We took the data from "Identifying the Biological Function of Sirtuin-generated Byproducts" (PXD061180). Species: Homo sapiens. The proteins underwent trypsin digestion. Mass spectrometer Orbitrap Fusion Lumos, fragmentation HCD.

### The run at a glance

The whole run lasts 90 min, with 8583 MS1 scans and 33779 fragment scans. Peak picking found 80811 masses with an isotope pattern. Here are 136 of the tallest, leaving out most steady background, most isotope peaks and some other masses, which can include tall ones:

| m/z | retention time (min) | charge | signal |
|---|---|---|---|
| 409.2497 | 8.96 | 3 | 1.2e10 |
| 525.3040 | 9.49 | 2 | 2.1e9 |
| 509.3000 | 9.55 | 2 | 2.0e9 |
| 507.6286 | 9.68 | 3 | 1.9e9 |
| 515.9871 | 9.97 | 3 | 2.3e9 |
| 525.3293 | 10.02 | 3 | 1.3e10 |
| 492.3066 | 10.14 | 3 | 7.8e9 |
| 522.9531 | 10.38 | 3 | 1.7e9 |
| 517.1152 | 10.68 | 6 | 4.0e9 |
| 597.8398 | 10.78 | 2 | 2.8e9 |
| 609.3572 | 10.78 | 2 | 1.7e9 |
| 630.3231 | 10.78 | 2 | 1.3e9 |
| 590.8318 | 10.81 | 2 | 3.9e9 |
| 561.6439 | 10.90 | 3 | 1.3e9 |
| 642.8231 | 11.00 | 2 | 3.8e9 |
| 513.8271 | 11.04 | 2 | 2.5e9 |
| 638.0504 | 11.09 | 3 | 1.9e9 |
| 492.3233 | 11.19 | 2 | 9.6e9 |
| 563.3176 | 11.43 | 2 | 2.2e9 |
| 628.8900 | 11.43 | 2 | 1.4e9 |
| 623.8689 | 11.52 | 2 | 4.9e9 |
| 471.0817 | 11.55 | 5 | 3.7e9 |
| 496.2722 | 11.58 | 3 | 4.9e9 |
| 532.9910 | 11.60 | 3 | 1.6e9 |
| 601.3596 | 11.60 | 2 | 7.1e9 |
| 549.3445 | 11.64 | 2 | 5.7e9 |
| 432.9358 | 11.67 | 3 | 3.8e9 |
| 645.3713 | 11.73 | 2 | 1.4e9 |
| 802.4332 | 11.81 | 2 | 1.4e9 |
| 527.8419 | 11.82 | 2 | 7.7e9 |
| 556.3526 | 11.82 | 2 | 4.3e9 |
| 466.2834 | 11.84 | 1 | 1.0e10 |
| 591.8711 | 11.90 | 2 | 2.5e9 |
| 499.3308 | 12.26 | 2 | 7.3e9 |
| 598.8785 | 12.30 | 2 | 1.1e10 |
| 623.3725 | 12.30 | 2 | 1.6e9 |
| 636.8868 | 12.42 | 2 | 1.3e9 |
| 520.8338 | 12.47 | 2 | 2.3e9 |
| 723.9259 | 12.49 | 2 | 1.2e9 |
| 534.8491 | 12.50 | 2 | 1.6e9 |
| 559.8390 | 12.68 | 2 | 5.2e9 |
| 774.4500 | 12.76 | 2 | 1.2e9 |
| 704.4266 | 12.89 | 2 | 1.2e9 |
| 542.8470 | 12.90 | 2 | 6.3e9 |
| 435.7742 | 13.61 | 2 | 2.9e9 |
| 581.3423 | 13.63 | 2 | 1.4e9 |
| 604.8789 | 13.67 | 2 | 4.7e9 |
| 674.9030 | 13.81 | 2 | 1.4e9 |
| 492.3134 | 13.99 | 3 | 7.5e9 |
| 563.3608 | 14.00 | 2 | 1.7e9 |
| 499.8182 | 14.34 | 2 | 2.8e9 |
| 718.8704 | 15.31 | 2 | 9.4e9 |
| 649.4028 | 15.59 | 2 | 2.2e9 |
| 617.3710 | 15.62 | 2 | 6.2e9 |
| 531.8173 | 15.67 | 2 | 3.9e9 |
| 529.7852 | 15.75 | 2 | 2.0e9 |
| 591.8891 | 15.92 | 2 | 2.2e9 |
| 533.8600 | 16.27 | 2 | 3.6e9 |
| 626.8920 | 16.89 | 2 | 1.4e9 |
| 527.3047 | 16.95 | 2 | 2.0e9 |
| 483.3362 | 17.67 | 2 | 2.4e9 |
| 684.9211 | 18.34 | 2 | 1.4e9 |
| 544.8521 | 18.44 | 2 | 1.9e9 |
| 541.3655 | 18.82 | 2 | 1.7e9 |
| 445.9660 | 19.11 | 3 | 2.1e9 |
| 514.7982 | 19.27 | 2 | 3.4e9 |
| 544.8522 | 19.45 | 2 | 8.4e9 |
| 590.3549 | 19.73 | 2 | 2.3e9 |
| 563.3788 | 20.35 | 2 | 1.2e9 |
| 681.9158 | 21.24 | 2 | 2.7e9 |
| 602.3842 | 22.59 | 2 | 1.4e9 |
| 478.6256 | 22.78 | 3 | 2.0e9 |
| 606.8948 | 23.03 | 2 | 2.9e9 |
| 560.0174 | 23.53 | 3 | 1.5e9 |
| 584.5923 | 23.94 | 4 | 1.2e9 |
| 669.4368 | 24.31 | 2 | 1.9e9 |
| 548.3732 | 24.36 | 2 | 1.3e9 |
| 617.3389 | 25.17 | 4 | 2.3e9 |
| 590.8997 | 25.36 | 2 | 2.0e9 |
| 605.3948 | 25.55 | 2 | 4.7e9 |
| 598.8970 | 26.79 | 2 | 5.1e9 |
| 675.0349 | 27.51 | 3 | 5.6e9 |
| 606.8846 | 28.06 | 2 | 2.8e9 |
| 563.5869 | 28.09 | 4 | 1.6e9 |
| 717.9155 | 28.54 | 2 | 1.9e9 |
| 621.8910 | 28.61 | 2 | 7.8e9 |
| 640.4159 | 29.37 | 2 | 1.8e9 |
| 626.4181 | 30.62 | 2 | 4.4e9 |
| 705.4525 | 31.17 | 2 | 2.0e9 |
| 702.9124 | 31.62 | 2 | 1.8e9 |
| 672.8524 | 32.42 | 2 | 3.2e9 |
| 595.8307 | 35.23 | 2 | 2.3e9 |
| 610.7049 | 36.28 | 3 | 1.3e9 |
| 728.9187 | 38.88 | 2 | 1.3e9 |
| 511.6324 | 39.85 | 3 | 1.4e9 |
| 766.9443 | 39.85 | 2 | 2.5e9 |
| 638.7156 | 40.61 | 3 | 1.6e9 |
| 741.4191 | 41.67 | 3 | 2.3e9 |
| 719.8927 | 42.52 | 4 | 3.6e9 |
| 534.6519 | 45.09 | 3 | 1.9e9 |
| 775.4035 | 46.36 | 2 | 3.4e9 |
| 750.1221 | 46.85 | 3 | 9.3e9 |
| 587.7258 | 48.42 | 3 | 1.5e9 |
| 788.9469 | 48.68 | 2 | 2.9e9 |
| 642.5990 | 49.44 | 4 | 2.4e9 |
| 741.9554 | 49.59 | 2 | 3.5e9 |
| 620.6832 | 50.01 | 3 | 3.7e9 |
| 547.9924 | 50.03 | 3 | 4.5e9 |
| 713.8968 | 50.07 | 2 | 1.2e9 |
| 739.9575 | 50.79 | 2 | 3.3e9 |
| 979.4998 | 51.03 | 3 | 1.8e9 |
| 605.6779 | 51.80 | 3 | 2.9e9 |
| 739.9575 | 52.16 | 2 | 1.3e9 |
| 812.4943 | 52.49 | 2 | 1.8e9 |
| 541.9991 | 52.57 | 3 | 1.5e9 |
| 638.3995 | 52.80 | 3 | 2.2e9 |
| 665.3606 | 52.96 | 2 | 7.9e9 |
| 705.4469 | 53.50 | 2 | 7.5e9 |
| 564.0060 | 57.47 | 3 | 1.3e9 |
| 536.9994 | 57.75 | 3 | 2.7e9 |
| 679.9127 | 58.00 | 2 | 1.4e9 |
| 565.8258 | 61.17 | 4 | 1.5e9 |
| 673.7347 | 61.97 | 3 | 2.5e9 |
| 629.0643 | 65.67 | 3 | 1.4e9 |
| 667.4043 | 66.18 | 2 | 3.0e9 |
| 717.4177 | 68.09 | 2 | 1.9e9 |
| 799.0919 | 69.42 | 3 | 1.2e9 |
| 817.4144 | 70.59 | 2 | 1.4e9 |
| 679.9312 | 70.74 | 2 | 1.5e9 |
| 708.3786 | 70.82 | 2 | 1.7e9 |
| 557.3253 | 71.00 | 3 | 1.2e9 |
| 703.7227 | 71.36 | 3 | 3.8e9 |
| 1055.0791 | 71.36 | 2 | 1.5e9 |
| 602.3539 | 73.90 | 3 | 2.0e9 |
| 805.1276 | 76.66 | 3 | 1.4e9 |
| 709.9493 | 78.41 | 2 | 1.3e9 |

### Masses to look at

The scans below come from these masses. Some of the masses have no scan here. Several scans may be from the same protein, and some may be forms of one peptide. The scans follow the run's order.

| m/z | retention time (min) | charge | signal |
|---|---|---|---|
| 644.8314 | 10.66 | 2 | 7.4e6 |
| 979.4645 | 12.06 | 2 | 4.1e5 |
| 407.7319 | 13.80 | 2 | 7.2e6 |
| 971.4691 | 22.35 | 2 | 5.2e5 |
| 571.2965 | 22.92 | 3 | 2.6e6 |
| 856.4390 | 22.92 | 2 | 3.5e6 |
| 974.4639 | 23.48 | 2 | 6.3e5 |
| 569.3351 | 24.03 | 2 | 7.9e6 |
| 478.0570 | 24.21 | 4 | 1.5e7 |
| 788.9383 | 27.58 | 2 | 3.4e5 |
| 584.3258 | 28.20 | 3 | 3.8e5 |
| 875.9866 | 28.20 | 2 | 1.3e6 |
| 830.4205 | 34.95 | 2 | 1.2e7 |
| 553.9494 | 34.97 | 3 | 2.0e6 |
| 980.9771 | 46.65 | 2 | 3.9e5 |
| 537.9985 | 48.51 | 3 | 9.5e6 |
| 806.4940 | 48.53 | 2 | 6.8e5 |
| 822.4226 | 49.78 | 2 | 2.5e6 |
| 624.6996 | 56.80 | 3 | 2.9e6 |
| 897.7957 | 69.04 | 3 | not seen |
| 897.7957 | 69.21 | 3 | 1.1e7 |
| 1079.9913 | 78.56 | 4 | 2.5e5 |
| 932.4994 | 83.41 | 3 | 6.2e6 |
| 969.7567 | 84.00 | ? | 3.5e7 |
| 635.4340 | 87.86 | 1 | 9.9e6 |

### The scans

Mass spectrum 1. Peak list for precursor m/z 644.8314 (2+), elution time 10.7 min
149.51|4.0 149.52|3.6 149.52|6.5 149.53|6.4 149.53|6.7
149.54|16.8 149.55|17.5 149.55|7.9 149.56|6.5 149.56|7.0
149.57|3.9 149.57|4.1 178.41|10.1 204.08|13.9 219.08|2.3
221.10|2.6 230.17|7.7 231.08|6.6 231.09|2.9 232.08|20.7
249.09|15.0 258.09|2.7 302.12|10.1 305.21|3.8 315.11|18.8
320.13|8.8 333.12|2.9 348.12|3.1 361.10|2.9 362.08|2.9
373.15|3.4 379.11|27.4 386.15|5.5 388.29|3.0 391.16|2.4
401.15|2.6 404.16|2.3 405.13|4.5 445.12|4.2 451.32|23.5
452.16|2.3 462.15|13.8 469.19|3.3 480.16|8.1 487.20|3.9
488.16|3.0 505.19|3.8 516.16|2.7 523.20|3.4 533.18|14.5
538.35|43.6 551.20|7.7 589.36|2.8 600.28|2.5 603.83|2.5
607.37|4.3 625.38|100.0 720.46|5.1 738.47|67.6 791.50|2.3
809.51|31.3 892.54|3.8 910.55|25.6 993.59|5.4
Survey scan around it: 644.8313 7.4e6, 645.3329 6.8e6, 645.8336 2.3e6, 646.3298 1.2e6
Peak labels: y_1 +K[+304.2071] at 451.32, y_2 +S at 538.35, y_3 +S at 625.38, y_4 +L at 738.47, y_5 +A at 809.51, y_6 +T at 910.55, b_2 +C[+57.0215]A at 232.08, b_3 +M[+15.9949] at 379.11, b_4 +T at 480.16, b_5 +A at 551.20, y_3-18 at 607.37, y_4-18 at 720.46, y_5-18 at 791.50, y_6-18 at 892.54, y_7-64 at 993.59, b_3-64 at 315.11, b_3-18 at 361.10, b_4-18 at 462.15, b_5-64 at 487.20, b_5-18 at 533.18, b_6-64 at 600.28, a_2 at 204.08, a_4 at 452.16, a_5 at 523.20, internal AM[+15.9949] at 219.08, internal M[+15.9949]T-28 at 221.10, internal M[+15.9949]T-18 at 231.08, internal M[+15.9949]T at 249.09, internal AM[+15.9949]T-18 at 302.12, internal AM[+15.9949]T at 320.13, internal AM[+15.9949]TA at 391.16, tag ion at 305.21
Peptide matches: {"C[+57.0215]AM[+15.9949]TALSSK[+304.2071]": 0.99}

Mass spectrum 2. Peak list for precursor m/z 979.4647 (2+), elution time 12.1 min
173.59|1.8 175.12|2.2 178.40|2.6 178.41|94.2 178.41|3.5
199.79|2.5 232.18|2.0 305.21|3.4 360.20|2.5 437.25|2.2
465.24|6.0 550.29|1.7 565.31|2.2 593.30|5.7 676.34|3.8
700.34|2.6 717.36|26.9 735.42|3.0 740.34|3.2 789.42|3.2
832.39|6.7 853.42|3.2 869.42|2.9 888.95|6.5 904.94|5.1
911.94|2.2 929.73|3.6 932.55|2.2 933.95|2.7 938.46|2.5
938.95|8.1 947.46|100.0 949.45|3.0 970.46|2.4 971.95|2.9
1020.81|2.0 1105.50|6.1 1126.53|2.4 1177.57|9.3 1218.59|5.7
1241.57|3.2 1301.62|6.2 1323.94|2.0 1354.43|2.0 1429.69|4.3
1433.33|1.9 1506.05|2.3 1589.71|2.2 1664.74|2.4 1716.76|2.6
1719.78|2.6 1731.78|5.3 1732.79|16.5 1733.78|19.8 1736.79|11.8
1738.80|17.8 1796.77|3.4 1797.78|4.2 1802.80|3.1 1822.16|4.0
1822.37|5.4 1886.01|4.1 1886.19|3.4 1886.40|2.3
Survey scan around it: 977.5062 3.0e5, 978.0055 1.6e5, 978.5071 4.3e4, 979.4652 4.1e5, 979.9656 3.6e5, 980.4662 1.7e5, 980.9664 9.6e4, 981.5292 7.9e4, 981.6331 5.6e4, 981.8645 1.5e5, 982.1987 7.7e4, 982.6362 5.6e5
Peak labels: y_1 +R at 175.12, y_3 +GQ at 360.20, y_6 +QQT at 717.36, y_7 +D at 832.39, y_9 +C[+57.0215]I at 1105.50, y_10 +I at 1218.59, b_1 +[+304.2071]-C[+57.0215] at 465.24, b_2 +Q at 593.30, b_3 +M[+15.9949] at 740.34, b_4 +I at 853.42, b_6 +C[+57.0215]I at 1126.53, b_7 +D at 1241.57, y_6-17 at 700.34, y_11-64 at 1301.62, y_12-64 at 1429.69, b_3-64 at 676.34, b_4-64 at 789.42, b_5-64 at 949.45, b_7-64 at 1177.57, a_1 at 437.25, a_2 at 565.31, precursor-64^2+ at 947.46, precursor-18^2+ at 970.46, tag ion at 305.21
Peptide matches: {"[+304.2071]-C[+57.0215]QM[+15.9949]IC[+57.0215]IDQQTGQR": 0.99}

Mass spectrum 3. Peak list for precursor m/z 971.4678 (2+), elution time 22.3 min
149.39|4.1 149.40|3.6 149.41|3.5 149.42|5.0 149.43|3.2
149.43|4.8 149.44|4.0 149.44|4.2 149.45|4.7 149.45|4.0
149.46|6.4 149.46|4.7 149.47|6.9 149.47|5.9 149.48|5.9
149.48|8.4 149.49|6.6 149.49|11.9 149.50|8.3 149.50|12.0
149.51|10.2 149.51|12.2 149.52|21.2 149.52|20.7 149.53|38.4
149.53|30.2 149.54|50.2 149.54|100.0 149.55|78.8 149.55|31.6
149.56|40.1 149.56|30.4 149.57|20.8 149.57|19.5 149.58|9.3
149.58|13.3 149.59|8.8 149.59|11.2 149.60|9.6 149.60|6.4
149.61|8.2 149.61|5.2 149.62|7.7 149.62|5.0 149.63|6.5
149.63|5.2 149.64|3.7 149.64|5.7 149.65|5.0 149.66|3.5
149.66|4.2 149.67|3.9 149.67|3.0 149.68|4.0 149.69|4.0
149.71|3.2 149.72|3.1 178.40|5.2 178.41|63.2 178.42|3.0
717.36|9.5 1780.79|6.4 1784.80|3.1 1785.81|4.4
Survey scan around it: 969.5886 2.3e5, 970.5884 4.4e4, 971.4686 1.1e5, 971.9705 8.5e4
Peak labels: y_6 at 717.36
Peptide matches: {"[+304.2071]-C[+57.0215]QMIC[+57.0215]IDQQTGQR": 0.60}

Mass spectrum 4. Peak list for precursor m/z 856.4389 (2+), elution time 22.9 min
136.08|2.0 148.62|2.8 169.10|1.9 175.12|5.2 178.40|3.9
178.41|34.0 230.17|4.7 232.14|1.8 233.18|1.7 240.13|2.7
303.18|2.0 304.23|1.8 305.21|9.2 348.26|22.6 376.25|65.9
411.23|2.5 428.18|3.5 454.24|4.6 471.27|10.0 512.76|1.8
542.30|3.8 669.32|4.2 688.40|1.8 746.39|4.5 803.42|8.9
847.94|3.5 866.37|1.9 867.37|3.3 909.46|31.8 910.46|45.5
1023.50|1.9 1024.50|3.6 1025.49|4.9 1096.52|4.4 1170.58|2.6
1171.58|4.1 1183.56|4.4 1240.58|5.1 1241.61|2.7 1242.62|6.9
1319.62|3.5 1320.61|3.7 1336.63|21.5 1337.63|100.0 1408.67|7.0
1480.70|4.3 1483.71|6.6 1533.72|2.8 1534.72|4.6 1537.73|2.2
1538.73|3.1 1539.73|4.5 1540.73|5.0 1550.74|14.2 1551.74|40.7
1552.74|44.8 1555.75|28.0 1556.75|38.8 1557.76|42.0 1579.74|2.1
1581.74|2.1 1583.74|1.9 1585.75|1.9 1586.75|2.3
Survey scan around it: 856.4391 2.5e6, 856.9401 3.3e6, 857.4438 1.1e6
Peak labels: y_1 +R at 175.12, y_2 +G at 232.14, y_3 +A at 303.18, y_5 +PA at 471.27, y_6 +A at 542.30, y_8 +GF at 746.39, y_9 +Y at 909.46, y_14 at 1336.63, b_1 +[+304.2071]-A at 376.25, b_5 at 688.40, b_6 +D at 803.42, b_8 +YG at 1023.50, b_9 +F at 1170.58, b_10 +A at 1241.61, y_5-17 at 454.24, a_1 at 348.26, internal APA at 240.13, internal PGSAD at 428.18, imm. Y at 136.08, tag ion at 305.21
Peptide matches: {"[+304.2071]-APGSADYGFAPAAGR": 0.99}

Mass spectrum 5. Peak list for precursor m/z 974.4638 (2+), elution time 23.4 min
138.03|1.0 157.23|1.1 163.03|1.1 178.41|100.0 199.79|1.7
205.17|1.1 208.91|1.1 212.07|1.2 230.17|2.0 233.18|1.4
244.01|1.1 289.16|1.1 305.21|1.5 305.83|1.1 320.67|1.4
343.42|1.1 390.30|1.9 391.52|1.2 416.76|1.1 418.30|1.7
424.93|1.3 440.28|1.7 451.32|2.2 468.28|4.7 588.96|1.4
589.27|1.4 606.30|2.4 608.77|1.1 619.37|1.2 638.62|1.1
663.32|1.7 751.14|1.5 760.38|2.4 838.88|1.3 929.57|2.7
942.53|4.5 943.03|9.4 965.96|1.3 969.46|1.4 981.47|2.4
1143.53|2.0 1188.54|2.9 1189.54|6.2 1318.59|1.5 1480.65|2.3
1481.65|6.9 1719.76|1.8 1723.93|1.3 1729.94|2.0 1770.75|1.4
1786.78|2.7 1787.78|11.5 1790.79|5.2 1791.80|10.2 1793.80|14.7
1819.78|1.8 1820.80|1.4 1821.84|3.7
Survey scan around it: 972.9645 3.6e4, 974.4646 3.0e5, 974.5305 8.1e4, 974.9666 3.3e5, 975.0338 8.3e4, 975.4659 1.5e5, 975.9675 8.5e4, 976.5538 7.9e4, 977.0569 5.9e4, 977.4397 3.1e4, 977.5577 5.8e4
Peak labels: y_3 +GGR at 289.16, y_6 +PGY at 606.30, y_7 +G at 663.32, y_12 at 1188.54, y_14 +YE at 1480.65, b_1 +[+304.2071]-Y at 468.28, b_3 +YE at 760.38, b_6 +GYY at 1143.53, y_6-17 at 589.27, a_1 at 440.28, precursor-17^2+ at 965.96, tag ion at 305.21
Peptide matches: {"[+304.2071]-YYEGYYAAGPGYGGR": 0.90}

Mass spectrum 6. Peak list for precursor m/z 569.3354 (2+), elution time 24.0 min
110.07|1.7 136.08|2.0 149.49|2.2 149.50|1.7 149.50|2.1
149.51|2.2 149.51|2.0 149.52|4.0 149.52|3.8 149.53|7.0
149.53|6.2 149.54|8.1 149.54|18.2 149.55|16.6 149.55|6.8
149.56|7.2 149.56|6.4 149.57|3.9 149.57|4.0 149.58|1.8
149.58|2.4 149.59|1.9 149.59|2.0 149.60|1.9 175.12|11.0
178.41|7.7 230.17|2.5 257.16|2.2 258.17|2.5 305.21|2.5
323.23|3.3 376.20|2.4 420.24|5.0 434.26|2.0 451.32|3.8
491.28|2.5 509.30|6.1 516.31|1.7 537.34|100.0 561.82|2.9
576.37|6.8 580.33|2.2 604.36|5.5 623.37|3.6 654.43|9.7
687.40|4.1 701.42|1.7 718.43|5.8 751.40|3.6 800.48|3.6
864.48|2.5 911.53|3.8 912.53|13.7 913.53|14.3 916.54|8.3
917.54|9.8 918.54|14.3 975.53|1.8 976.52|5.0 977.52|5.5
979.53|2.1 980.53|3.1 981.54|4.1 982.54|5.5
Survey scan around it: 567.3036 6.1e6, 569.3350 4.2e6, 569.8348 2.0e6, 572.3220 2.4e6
Peak labels: y_1 +R at 175.12, y_6 at 718.43, b_1 +[+304.2071]-D at 420.24, b_2 +A at 491.28, b_3 +I at 604.36, b_4 +M[+15.9949] at 751.40, b_5 +I at 864.48, y_2-17 at 257.16, y_6-64 at 654.43, b_4-64 at 687.40, b_5-64 at 800.48, a_3 at 576.37, precursor-64^2+ at 537.34, tag ion at 305.21
Peptide matches: {"[+304.2071]-DAIM[+15.9949]IVR": 0.85}

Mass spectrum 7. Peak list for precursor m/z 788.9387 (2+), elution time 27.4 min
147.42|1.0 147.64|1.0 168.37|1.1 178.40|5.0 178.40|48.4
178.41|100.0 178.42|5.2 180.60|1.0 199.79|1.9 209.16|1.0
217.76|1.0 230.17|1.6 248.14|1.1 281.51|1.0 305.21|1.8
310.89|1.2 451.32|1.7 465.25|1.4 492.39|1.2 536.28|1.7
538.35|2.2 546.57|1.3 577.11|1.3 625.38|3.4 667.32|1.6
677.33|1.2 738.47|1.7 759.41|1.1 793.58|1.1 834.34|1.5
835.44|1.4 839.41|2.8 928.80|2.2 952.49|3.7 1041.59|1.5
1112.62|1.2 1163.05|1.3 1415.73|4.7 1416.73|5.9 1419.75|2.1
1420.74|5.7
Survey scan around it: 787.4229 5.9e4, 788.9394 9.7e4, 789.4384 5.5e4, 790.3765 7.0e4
Against scan 1, this peptide measures about 288.21 Da heavier. Recurring here: that scan's y_1, y_2, y_3 and y_4. Shifted by that mass: scan 1's b_3 to 667.32, b_5 to 839.41.
Peak labels: y_1 +K[+304.2071] at 451.32, y_2 +S at 538.35, y_3 +S at 625.38, y_4 +L at 738.47, y_7 +MTA at 1041.59, y_8 +A at 1112.62, b_1 +[+304.2071]-C[+57.0215] at 465.25, b_2 +A at 536.28, b_3 +M at 667.32, b_5 +TA at 839.41, b_6 +L at 952.49, tag ion at 305.21
Peptide matches: {"[+304.2071]-C[+57.0215]AMTALSSK[+304.2071]": 0.90}

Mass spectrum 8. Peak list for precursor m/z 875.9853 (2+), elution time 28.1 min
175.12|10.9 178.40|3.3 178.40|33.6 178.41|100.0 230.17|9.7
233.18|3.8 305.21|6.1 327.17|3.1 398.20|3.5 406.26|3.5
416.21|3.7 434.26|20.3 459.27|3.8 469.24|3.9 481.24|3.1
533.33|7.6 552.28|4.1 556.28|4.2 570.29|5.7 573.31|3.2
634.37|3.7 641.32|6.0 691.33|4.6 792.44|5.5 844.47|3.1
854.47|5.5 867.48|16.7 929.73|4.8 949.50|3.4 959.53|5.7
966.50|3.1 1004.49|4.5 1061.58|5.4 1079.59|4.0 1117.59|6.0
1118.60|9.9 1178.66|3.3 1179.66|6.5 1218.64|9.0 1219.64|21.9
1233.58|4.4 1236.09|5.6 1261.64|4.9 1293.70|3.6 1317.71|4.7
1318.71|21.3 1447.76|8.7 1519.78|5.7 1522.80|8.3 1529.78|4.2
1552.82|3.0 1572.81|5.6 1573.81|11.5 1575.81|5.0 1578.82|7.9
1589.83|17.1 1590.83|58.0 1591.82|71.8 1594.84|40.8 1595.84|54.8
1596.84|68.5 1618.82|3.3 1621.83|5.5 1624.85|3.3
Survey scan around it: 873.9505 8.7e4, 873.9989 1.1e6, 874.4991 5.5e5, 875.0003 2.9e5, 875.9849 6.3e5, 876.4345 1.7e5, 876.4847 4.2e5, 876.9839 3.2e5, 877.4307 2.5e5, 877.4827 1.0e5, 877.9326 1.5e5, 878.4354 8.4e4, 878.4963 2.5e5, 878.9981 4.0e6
Peak labels: y_1 +R at 175.12, y_4 +GNL at 459.27, y_5 +N at 573.31, y_9 at 959.53, y_11 +GT at 1117.59, y_12 +T at 1218.64, y_13 +V at 1317.71, b_1 +[+304.2071]-E at 434.26, b_2 +V at 533.33, b_3 +T at 634.37, b_5 +GT at 792.44, b_7 +SS at 966.50, b_8 +L at 1079.59, b_9 +V at 1178.66, y_5-17 at 556.28, b_8-18 at 1061.58, a_1 at 406.26, precursor-17^2+ at 867.48, tag ion at 305.21
Peptide matches: {"[+304.2071]-EVTGTSSLVNGNLR": 0.99}

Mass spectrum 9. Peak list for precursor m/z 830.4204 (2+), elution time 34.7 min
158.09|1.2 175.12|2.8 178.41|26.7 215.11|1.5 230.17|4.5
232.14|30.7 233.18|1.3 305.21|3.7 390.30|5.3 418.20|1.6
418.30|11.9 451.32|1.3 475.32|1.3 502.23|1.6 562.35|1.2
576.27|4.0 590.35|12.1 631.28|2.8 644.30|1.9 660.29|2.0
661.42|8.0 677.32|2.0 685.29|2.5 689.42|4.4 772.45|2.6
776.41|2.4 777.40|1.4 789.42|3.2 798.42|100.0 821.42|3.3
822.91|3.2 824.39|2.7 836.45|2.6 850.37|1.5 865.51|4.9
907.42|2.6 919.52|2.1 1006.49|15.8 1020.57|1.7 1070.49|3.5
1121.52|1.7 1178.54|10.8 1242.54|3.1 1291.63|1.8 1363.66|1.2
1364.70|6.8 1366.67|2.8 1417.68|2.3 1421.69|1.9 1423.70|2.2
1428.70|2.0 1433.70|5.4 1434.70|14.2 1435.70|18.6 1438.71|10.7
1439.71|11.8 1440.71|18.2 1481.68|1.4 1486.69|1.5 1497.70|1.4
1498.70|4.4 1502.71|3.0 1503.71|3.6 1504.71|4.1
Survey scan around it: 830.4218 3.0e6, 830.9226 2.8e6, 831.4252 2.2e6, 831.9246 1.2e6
Peak labels: y_1 +R at 175.12, y_2 +G at 232.14, y_4 +AD at 418.20, y_6 +GT at 576.27, y_7 +T at 677.32, y_8 +F at 824.39, y_10 +VM[+15.9949] at 1070.49, y_12 +GD at 1242.54, b_1 +[+304.2071]-I at 418.30, b_2 +G at 475.32, b_3 +D at 590.35, b_4 +V at 689.42, b_5 +M[+15.9949] at 836.45, b_11 at 1428.70, y_1-17 at 158.09, y_2-17 at 215.11, y_5-17 at 502.23, y_7-17 at 660.29, y_9-64 at 907.42, y_10-64 at 1006.49, y_11-64 at 1121.52, y_12-64 at 1178.54, b_5-64 at 772.45, b_6-64 at 919.52, b_7-64 at 1020.57, b_11-64 at 1364.70, a_1 at 390.30, a_3 at 562.35, a_4 at 661.42, precursor-64^2+ at 798.42, precursor-18^2+ at 821.42, tag ion at 305.21
Peptide matches: {"[+304.2071]-IGDVM[+15.9949]FTGTADGR": 0.99}

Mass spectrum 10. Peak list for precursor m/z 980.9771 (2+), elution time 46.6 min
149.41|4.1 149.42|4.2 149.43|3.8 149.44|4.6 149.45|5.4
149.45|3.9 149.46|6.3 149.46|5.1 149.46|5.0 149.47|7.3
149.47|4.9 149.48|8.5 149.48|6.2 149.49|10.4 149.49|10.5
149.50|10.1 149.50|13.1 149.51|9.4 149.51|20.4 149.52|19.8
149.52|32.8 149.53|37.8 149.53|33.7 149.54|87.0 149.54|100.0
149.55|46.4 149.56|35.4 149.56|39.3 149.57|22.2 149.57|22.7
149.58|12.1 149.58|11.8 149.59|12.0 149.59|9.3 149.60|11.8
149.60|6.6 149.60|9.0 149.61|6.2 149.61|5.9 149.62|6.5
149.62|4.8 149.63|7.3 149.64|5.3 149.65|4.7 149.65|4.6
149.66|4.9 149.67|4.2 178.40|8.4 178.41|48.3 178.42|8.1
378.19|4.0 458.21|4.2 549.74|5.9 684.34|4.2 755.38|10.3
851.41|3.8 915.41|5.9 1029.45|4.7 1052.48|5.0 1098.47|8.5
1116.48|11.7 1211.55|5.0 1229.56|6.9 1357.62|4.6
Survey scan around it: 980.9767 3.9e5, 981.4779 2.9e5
Peak labels: b_3 +[+304.2071]-TMM[+15.9949] at 684.34, b_4 +A at 755.38, b_5 +C[+57.0215] at 915.41, b_7 +GG at 1029.45, b_8 +S at 1116.48, b_9 +I at 1229.56, b_10 +Q at 1357.62, b_5-64 at 851.41, b_8-64 at 1052.48, b_8-18 at 1098.47, b_9-18 at 1211.55
Peptide matches: {"[+304.2071]-TMM[+15.9949]AC[+57.0215]GGSIQTSVNAL": 0.45, "[+304.2071]-TM[+15.9949]MAC[+57.0215]GGSIQTSVNAL": 0.40}
The fragments leave the site open.

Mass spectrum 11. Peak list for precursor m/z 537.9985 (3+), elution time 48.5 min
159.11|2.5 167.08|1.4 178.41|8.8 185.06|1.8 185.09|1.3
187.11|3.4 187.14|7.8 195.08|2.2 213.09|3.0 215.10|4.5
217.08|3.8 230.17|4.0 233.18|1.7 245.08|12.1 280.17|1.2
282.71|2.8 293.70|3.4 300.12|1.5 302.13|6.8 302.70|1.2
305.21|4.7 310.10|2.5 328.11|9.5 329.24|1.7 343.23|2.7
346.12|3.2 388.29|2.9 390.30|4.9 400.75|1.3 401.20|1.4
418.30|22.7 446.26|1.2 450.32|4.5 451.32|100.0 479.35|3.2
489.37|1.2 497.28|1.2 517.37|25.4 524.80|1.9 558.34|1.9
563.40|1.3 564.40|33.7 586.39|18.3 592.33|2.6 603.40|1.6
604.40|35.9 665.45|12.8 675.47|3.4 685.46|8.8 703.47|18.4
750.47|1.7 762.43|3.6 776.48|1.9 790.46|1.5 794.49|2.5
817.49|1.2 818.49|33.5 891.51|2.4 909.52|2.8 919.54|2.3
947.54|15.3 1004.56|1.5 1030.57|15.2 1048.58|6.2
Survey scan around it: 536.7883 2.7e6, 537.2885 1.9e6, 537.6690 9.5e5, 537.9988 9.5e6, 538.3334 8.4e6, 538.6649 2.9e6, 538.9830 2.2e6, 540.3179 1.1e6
Peak labels: y_1 +K[+304.2071] at 451.32, y_2 +I at 564.40, y_2^2+ at 282.71, y_3 +T at 665.45, y_4 +E at 794.49, y_5 +D at 909.52, b_1 +[+304.2071]-I at 418.30, b_2 +V at 517.37, b_3 +S at 604.40, b_4 +V at 703.47, b_5 +D at 818.49, b_6 +E at 947.54, b_7 +T at 1048.58, y_4-18 at 776.48, y_5-18 at 891.51, y_5-18^2+ at 446.26, b_3-18 at 586.39, b_4-18 at 685.46, b_7-18 at 1030.57, a_1 at 390.30, a_2 at 489.37, a_4 at 675.47, a_6 at 919.54, internal VS-28 at 159.11, internal VS at 187.11, internal VD at 215.10, internal DE-28 at 217.08, internal DE at 245.08, internal SVD at 302.13, internal DET-18 at 328.11, internal DET at 346.12, internal VSVD at 401.20, tag ion at 305.21
Peptide matches: {"[+304.2071]-IVSVDETIK[+304.2071]": 0.99}

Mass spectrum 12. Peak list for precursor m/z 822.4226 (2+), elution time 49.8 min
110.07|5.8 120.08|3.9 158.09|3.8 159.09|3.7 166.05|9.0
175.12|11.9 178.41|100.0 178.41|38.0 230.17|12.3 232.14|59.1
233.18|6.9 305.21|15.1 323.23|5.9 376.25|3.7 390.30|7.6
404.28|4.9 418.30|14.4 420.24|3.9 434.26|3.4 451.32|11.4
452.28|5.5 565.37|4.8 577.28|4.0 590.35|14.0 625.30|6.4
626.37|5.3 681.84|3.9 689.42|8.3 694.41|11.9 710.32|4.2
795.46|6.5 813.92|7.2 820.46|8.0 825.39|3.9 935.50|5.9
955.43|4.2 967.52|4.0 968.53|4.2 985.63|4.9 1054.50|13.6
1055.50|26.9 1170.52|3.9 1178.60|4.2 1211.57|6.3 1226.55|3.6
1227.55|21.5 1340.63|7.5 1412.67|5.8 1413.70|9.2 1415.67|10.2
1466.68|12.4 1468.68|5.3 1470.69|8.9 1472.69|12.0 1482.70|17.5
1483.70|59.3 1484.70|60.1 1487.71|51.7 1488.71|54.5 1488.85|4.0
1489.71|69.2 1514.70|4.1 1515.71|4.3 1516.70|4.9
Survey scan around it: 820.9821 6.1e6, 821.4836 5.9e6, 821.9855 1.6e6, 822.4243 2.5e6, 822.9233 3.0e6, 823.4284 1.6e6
Against scan 9, the neutral mass is about 16.00 Da lighter. The peaks in common include scan 9's b_1, b_3, b_4, y_1 and y_2. Shifted by that mass: scan 9's b_5 to 820.46, y_10 to 1054.50, y_12 to 1226.55.
Peak labels: y_1 +R at 175.12, y_2 +G at 232.14, y_9 at 955.43, y_10 +V at 1054.50, y_12 +GD at 1226.55, b_1 +[+304.2071]-I at 418.30, b_3 +GD at 590.35, b_4 +V at 689.42, b_5 +M at 820.46, b_6 +F at 967.52, y_1-17 at 158.09, a_1 at 390.30, precursor-17^2+ at 813.92, imm. F at 120.08, tag ion at 305.21, b_6 M+1 at 968.53
Peptide matches: {"[+304.2071]-IGDVMFTGTADGR": 0.99}

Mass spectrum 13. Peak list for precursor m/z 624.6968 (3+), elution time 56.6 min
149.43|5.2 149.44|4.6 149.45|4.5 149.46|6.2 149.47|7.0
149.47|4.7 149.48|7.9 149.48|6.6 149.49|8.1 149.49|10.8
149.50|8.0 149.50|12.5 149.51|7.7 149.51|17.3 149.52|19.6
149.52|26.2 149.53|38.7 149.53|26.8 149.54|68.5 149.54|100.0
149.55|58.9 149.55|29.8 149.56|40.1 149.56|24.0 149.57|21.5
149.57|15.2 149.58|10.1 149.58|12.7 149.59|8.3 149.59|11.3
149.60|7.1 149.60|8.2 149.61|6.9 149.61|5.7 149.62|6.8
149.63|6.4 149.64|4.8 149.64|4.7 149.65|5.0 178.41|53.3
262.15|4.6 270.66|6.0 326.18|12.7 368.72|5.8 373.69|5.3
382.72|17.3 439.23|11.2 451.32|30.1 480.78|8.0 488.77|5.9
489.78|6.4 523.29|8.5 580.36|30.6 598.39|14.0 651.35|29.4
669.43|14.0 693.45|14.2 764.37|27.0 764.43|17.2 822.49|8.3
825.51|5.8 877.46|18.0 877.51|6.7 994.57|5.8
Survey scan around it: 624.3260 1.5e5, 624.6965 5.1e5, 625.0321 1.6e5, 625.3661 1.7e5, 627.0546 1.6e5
Peak labels: y_1 +K[+304.2071] at 451.32, y_2 +F at 598.39, y_3 +A at 669.43, y_5 +GV at 825.51, b_4 at 764.37, b_5 +L at 877.46
Peptide matches: {"[+304.2071]-EDSQLVAGVAFK[+304.2071]": 0.85}

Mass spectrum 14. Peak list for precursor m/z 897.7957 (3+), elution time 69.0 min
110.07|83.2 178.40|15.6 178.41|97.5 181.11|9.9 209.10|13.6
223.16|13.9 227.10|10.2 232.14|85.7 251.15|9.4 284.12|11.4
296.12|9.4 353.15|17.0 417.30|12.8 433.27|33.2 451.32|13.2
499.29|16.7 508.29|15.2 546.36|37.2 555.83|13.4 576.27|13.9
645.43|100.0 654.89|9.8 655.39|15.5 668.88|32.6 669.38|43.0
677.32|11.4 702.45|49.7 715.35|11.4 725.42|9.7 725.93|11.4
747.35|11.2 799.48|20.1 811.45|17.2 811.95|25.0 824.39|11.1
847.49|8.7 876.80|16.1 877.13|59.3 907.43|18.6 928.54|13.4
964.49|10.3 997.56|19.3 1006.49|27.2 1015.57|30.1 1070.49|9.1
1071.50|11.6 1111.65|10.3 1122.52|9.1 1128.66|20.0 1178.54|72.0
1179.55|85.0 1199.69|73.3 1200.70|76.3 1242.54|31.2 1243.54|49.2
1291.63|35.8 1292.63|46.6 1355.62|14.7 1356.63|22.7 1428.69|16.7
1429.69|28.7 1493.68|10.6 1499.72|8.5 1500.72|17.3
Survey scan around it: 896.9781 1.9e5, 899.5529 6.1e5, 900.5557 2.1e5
Compared with scan 9, this peptide measures about 1031.54 Da heavier. Recurring here: scan 9's y_2, y_6, y_7, y_8, y_10 and y_12.
Peak labels: y_2 +GR at 232.14, y_6 at 576.27, y_7 +T at 677.32, y_8 +F at 824.39, y_10 +VM[+15.9949] at 1070.49, y_12 +GD at 1242.54, y_13 +I at 1355.62, b_1 +[+304.2071]-Q at 433.27, b_2 +L at 546.36, b_3 +V at 645.43, b_4 +G at 702.45, b_6 +PE at 928.54, b_7 +S at 1015.57, b_8 +I at 1128.66, b_9 +A at 1199.69, b_10^2+ +H at 668.88, b_11^2+ +I at 725.42, b_13^2+ +GD at 811.45, y_9-64 at 907.43, y_10-64 at 1006.49, y_12-64 at 1178.54, y_13-64 at 1291.63, y_14-64 at 1428.69, y_15-64 at 1499.72, b_7-18 at 997.56, internal AH-28 at 181.11, internal AH at 209.10, internal HI-28 at 223.16, internal PE at 227.10, internal HI at 251.15, internal GPE at 284.12, imm. H at 110.07, b_10^2+ M+1 at 669.38, b_11^2+ M+1 at 725.93, b_13^2+ M+1 at 811.95, y_10 M+1 at 1071.50, y_12-64 M+1 at 1179.55, b_9 M+1 at 1200.70, y_13-64 M+1 at 1292.63, y_13 M+1 at 1356.63, y_14-64 M+1 at 1429.69
Peptide matches: {"[+304.2071]-QLVGPESIAHIGDVM[+15.9949]FTGTADGR": 0.99}

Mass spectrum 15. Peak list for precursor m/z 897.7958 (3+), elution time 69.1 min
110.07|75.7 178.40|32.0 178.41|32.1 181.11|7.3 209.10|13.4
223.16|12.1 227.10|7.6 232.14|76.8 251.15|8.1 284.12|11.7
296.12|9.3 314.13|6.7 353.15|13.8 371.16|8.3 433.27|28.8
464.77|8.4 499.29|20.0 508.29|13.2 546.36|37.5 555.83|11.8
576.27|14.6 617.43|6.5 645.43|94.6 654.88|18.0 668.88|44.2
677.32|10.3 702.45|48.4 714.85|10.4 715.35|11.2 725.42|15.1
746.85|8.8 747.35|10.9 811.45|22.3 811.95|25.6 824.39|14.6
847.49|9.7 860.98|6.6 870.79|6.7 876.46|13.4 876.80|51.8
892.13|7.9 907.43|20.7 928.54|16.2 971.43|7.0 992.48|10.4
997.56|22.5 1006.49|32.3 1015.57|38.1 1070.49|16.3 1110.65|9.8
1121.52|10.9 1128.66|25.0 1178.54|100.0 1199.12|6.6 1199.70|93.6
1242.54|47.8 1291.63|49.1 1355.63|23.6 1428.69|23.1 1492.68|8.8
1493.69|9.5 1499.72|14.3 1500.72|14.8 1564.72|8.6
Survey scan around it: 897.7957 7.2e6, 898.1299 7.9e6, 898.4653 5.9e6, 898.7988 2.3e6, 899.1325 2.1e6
Same precursor as scan 14 and at about the same time. Shared peaks include that scan's b_13^2+, y_2, y_6, y_7, y_8, y_10, y_12 and y_13.
Peak labels: y_2 +GR at 232.14, y_6 at 576.27, y_7 +T at 677.32, y_8 +F at 824.39, y_9 +M[+15.9949] at 971.43, y_10 +V at 1070.49, y_12 +GD at 1242.54, y_13 +I at 1355.63, y_14 +H at 1492.68, y_14^2+ at 746.85, b_1 +[+304.2071]-Q at 433.27, b_2 +L at 546.36, b_3 +V at 645.43, b_4 +G at 702.45, b_6 +PE at 928.54, b_7 +S at 1015.57, b_8 +I at 1128.66, b_9 +A at 1199.70, b_10^2+ +H at 668.88, b_11^2+ +I at 725.42, b_13^2+ +GD at 811.45, b_14^2+ +V at 860.98, y_9-64 at 907.43, y_10-64 at 1006.49, y_11-64 at 1121.52, y_12-64 at 1178.54, y_13-64 at 1291.63, y_14-64 at 1428.69, y_14-64^2+ at 714.85, y_15-64 at 1499.72, b_7-18 at 997.56, b_8-18 at 1110.65, a_3 at 617.43, precursor-64^3+ at 876.46, precursor-17^3+ at 892.13, internal AH-28 at 181.11, internal AH at 209.10, internal HI-28 at 223.16, internal PE at 227.10, internal HI at 251.15, internal GPE at 284.12, internal PES-18 at 296.12, internal PES at 314.13, internal GPES at 371.16, imm. H at 110.07, y_14-64^2+ M+1 at 715.35, y_14^2+ M+1 at 747.35, b_13^2+ M+1 at 811.95, y_14 M+1 at 1493.69, y_15-64 M+1 at 1500.72
Peptide matches: {"[+304.2071]-QLVGPESIAHIGDVM[+15.9949]FTGTADGR": 0.99}

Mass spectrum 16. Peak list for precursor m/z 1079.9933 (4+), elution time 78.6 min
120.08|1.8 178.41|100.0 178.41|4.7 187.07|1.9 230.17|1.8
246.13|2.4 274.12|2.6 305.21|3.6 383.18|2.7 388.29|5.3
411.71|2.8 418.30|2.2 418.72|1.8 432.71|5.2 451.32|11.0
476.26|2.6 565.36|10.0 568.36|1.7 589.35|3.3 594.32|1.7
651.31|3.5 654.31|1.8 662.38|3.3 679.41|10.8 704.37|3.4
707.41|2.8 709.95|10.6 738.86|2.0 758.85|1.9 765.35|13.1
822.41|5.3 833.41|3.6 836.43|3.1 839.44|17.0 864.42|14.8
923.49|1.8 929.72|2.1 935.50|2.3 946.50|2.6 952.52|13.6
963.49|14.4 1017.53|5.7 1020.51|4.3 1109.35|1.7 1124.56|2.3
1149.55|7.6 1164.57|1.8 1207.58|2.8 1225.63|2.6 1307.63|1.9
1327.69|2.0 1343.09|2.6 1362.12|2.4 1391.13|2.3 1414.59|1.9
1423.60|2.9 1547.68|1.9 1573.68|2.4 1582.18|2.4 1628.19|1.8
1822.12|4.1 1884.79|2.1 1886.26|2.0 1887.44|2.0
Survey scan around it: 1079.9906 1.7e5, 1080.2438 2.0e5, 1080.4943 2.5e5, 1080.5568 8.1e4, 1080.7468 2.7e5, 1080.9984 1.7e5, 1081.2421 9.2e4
Peak labels: y_1 +K[+304.2071] at 451.32, y_2 +N at 565.36, y_3 +N at 679.41, y_4 +C[+57.0215] at 839.44, y_5 +I at 952.52, y_7 +C[+57.0215]I at 1225.63, b_3 +[+304.2071]-C[+57.0215]GE at 651.31, b_4 +N at 765.35, b_5 +V at 864.42, b_6 +V at 963.49, b_7 +G at 1020.51, b_8 +E at 1149.55, b_10 +GT at 1307.63, y_3-17 at 662.38, y_4-17 at 822.41, y_4-17^2+ at 411.71, y_5-17 at 935.50, y_23-17^2+ at 1547.68, a_5 at 836.43, imm. F at 120.08, tag ion at 305.21
Peptide matches: {"[+304.2071]-C[+57.0215]GENVVGEGTGC[+57.0215]TAM[+15.9949]DQVFHVDC[+57.0215]FTC[+57.0215]IIC[+57.0215]NNK[+304.2071]": 0.90}

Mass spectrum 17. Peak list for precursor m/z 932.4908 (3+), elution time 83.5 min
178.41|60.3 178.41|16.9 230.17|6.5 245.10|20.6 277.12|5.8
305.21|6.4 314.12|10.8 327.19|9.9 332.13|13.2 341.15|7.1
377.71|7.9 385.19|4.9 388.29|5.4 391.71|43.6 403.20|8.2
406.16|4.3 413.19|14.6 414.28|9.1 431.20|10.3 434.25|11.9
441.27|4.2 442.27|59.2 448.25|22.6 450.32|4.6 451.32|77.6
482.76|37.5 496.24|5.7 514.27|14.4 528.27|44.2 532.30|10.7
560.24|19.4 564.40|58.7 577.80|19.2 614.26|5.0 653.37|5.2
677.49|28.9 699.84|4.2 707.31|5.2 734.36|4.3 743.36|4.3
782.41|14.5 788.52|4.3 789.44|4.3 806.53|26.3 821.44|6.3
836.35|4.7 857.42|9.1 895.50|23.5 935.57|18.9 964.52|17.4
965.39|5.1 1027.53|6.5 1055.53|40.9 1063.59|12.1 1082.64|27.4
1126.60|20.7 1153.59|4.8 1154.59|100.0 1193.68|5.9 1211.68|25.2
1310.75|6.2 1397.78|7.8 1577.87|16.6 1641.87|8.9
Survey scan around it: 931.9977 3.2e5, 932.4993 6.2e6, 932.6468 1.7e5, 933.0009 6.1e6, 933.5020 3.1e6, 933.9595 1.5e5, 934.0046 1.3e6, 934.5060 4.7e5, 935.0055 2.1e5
Peak labels: y_1 +K[+304.2071] at 451.32, y_2 +L at 564.40, y_3 +L at 677.49, y_4 +E at 806.53, y_5 +E at 935.57, y_6 +F at 1082.64, y_7 +E at 1211.68, y_8 +V at 1310.75, y_9 +S at 1397.78, y_11 +PM[+15.9949] at 1641.87, y_11^2+ at 821.44, b_1 +[+304.2071]-H at 442.27, b_3 +PN at 653.37, b_3^2+ at 327.19, b_4 +E at 782.41, b_4^2+ at 391.71, b_5 +I at 895.50, b_5^2+ at 448.25, b_6 +C[+57.0215] at 1055.53, b_6^2+ at 528.27, b_7 +V at 1154.59, b_7^2+ at 577.80, b_9^2+ +PM[+15.9949] at 699.84, b_10^2+ +S at 743.36, b_12^2+ +VE at 857.42, y_4-18 at 788.52, y_7-18 at 1193.68, y_11-64 at 1577.87, y_11-64^2+ at 789.44, b_10-18^2+ at 734.36, a_1 at 414.28, a_6 at 1027.53, a_7 at 1126.60, internal PM[+15.9949] at 245.10, internal EF at 277.12, internal PM[+15.9949]S-18 at 314.12, internal PM[+15.9949]S at 332.13, internal PNE at 341.15, internal EFE at 406.16, internal VPM[+15.9949]S at 431.20, internal PM[+15.9949]SVE at 560.24, internal PNEIC[+57.0215] at 614.26, internal PM[+15.9949]SVEF at 707.31, tag ion at 305.21
Peptide matches: {"[+304.2071]-HPNEIC[+57.0215]VPM[+15.9949]SVEFEELLK[+304.2071]": 0.99}

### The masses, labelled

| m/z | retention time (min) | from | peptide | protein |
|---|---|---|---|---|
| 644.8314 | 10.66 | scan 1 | C[+57.0215]AM[+15.9949]TALSSK[+304.2071] | CCT7 |
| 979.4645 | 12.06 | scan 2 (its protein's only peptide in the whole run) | [+304.2071]-C[+57.0215]QM[+15.9949]IC[+57.0215]IDQQTGQR | MOCOS (rests on one peptide) |
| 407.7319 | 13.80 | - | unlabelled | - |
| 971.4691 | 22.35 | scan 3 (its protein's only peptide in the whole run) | [+304.2071]-C[+57.0215]QMIC[+57.0215]IDQQTGQR (uncertain) | MOCOS, if the peptide is right (rests on one peptide) |
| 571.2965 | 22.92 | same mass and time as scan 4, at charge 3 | [+304.2071]-APGSADYGFAPAAGR | C6orf132 |
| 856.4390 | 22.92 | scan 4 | [+304.2071]-APGSADYGFAPAAGR | C6orf132 |
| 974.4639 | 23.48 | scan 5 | [+304.2071]-YYEGYYAAGPGYGGR | LPP |
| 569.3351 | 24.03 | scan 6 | [+304.2071]-DAIM[+15.9949]IVR | CCT7 |
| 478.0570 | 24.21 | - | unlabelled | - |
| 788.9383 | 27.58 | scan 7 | [+304.2071]-C[+57.0215]AMTALSSK[+304.2071] | CCT7 |
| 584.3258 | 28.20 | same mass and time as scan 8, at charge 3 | [+304.2071]-EVTGTSSLVNGNLR | C6orf132 |
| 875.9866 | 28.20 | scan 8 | [+304.2071]-EVTGTSSLVNGNLR | C6orf132 |
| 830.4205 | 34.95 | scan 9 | [+304.2071]-IGDVM[+15.9949]FTGTADGR | APMAP |
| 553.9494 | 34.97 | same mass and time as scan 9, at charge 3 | [+304.2071]-IGDVM[+15.9949]FTGTADGR | APMAP |
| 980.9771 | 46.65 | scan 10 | [+304.2071]-TMM[+15.9949]AC[+57.0215]GGSIQTSVNAL (site uncertain) | CCT7 |
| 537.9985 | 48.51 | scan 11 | [+304.2071]-IVSVDETIK[+304.2071] | CCT7 |
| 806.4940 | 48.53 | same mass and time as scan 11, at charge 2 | [+304.2071]-IVSVDETIK[+304.2071] | CCT7 |
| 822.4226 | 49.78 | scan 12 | [+304.2071]-IGDVMFTGTADGR | APMAP |
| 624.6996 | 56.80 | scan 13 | [+304.2071]-EDSQLVAGVAFK[+304.2071] | CCT7 |
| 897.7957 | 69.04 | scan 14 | [+304.2071]-QLVGPESIAHIGDVM[+15.9949]FTGTADGR | APMAP |
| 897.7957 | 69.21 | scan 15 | [+304.2071]-QLVGPESIAHIGDVM[+15.9949]FTGTADGR | APMAP |
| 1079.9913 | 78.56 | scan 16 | [+304.2071]-C[+57.0215]GENVVGEGTGC[+57.0215]TAM[+15.9949]DQVFHVDC[+57.0215]FTC[+57.0215]IIC[+57.0215]NNK[+304.2071] | LPP |
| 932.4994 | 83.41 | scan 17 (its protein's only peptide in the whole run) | [+304.2071]-HPNEIC[+57.0215]VPM[+15.9949]SVEFEELLK[+304.2071] | SF3A3 (rests on one peptide) |
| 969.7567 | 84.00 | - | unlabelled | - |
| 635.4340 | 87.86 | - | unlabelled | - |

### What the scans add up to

- Scans 1, 6, 7, 10, 11 and 13: 5 peptides of T-complex protein 1 subunit eta (CCT7, Q99832). These scans cover residues 158-166, 206-217, 322-337, 391-397 and 513-521 of its 543 residues.
- Scans 4 and 8: 2 peptides of Uncharacterized protein C6orf132 (C6orf132, Q5T0Z8). These scans cover residues 107-120 and 1136-1150 of its 1188 residues.
- Scans 5 and 16: 2 peptides of Lipoma-preferred partner (LPP, Q93052). These scans cover residues 296-310 and 419-450 of its 612 residues.
- Scans 9, 12, 14 and 15: 2 peptides of Adipocyte plasma membrane-associated protein (APMAP, Q9HDC9). These scans cover residues 98-120 of its 416 residues.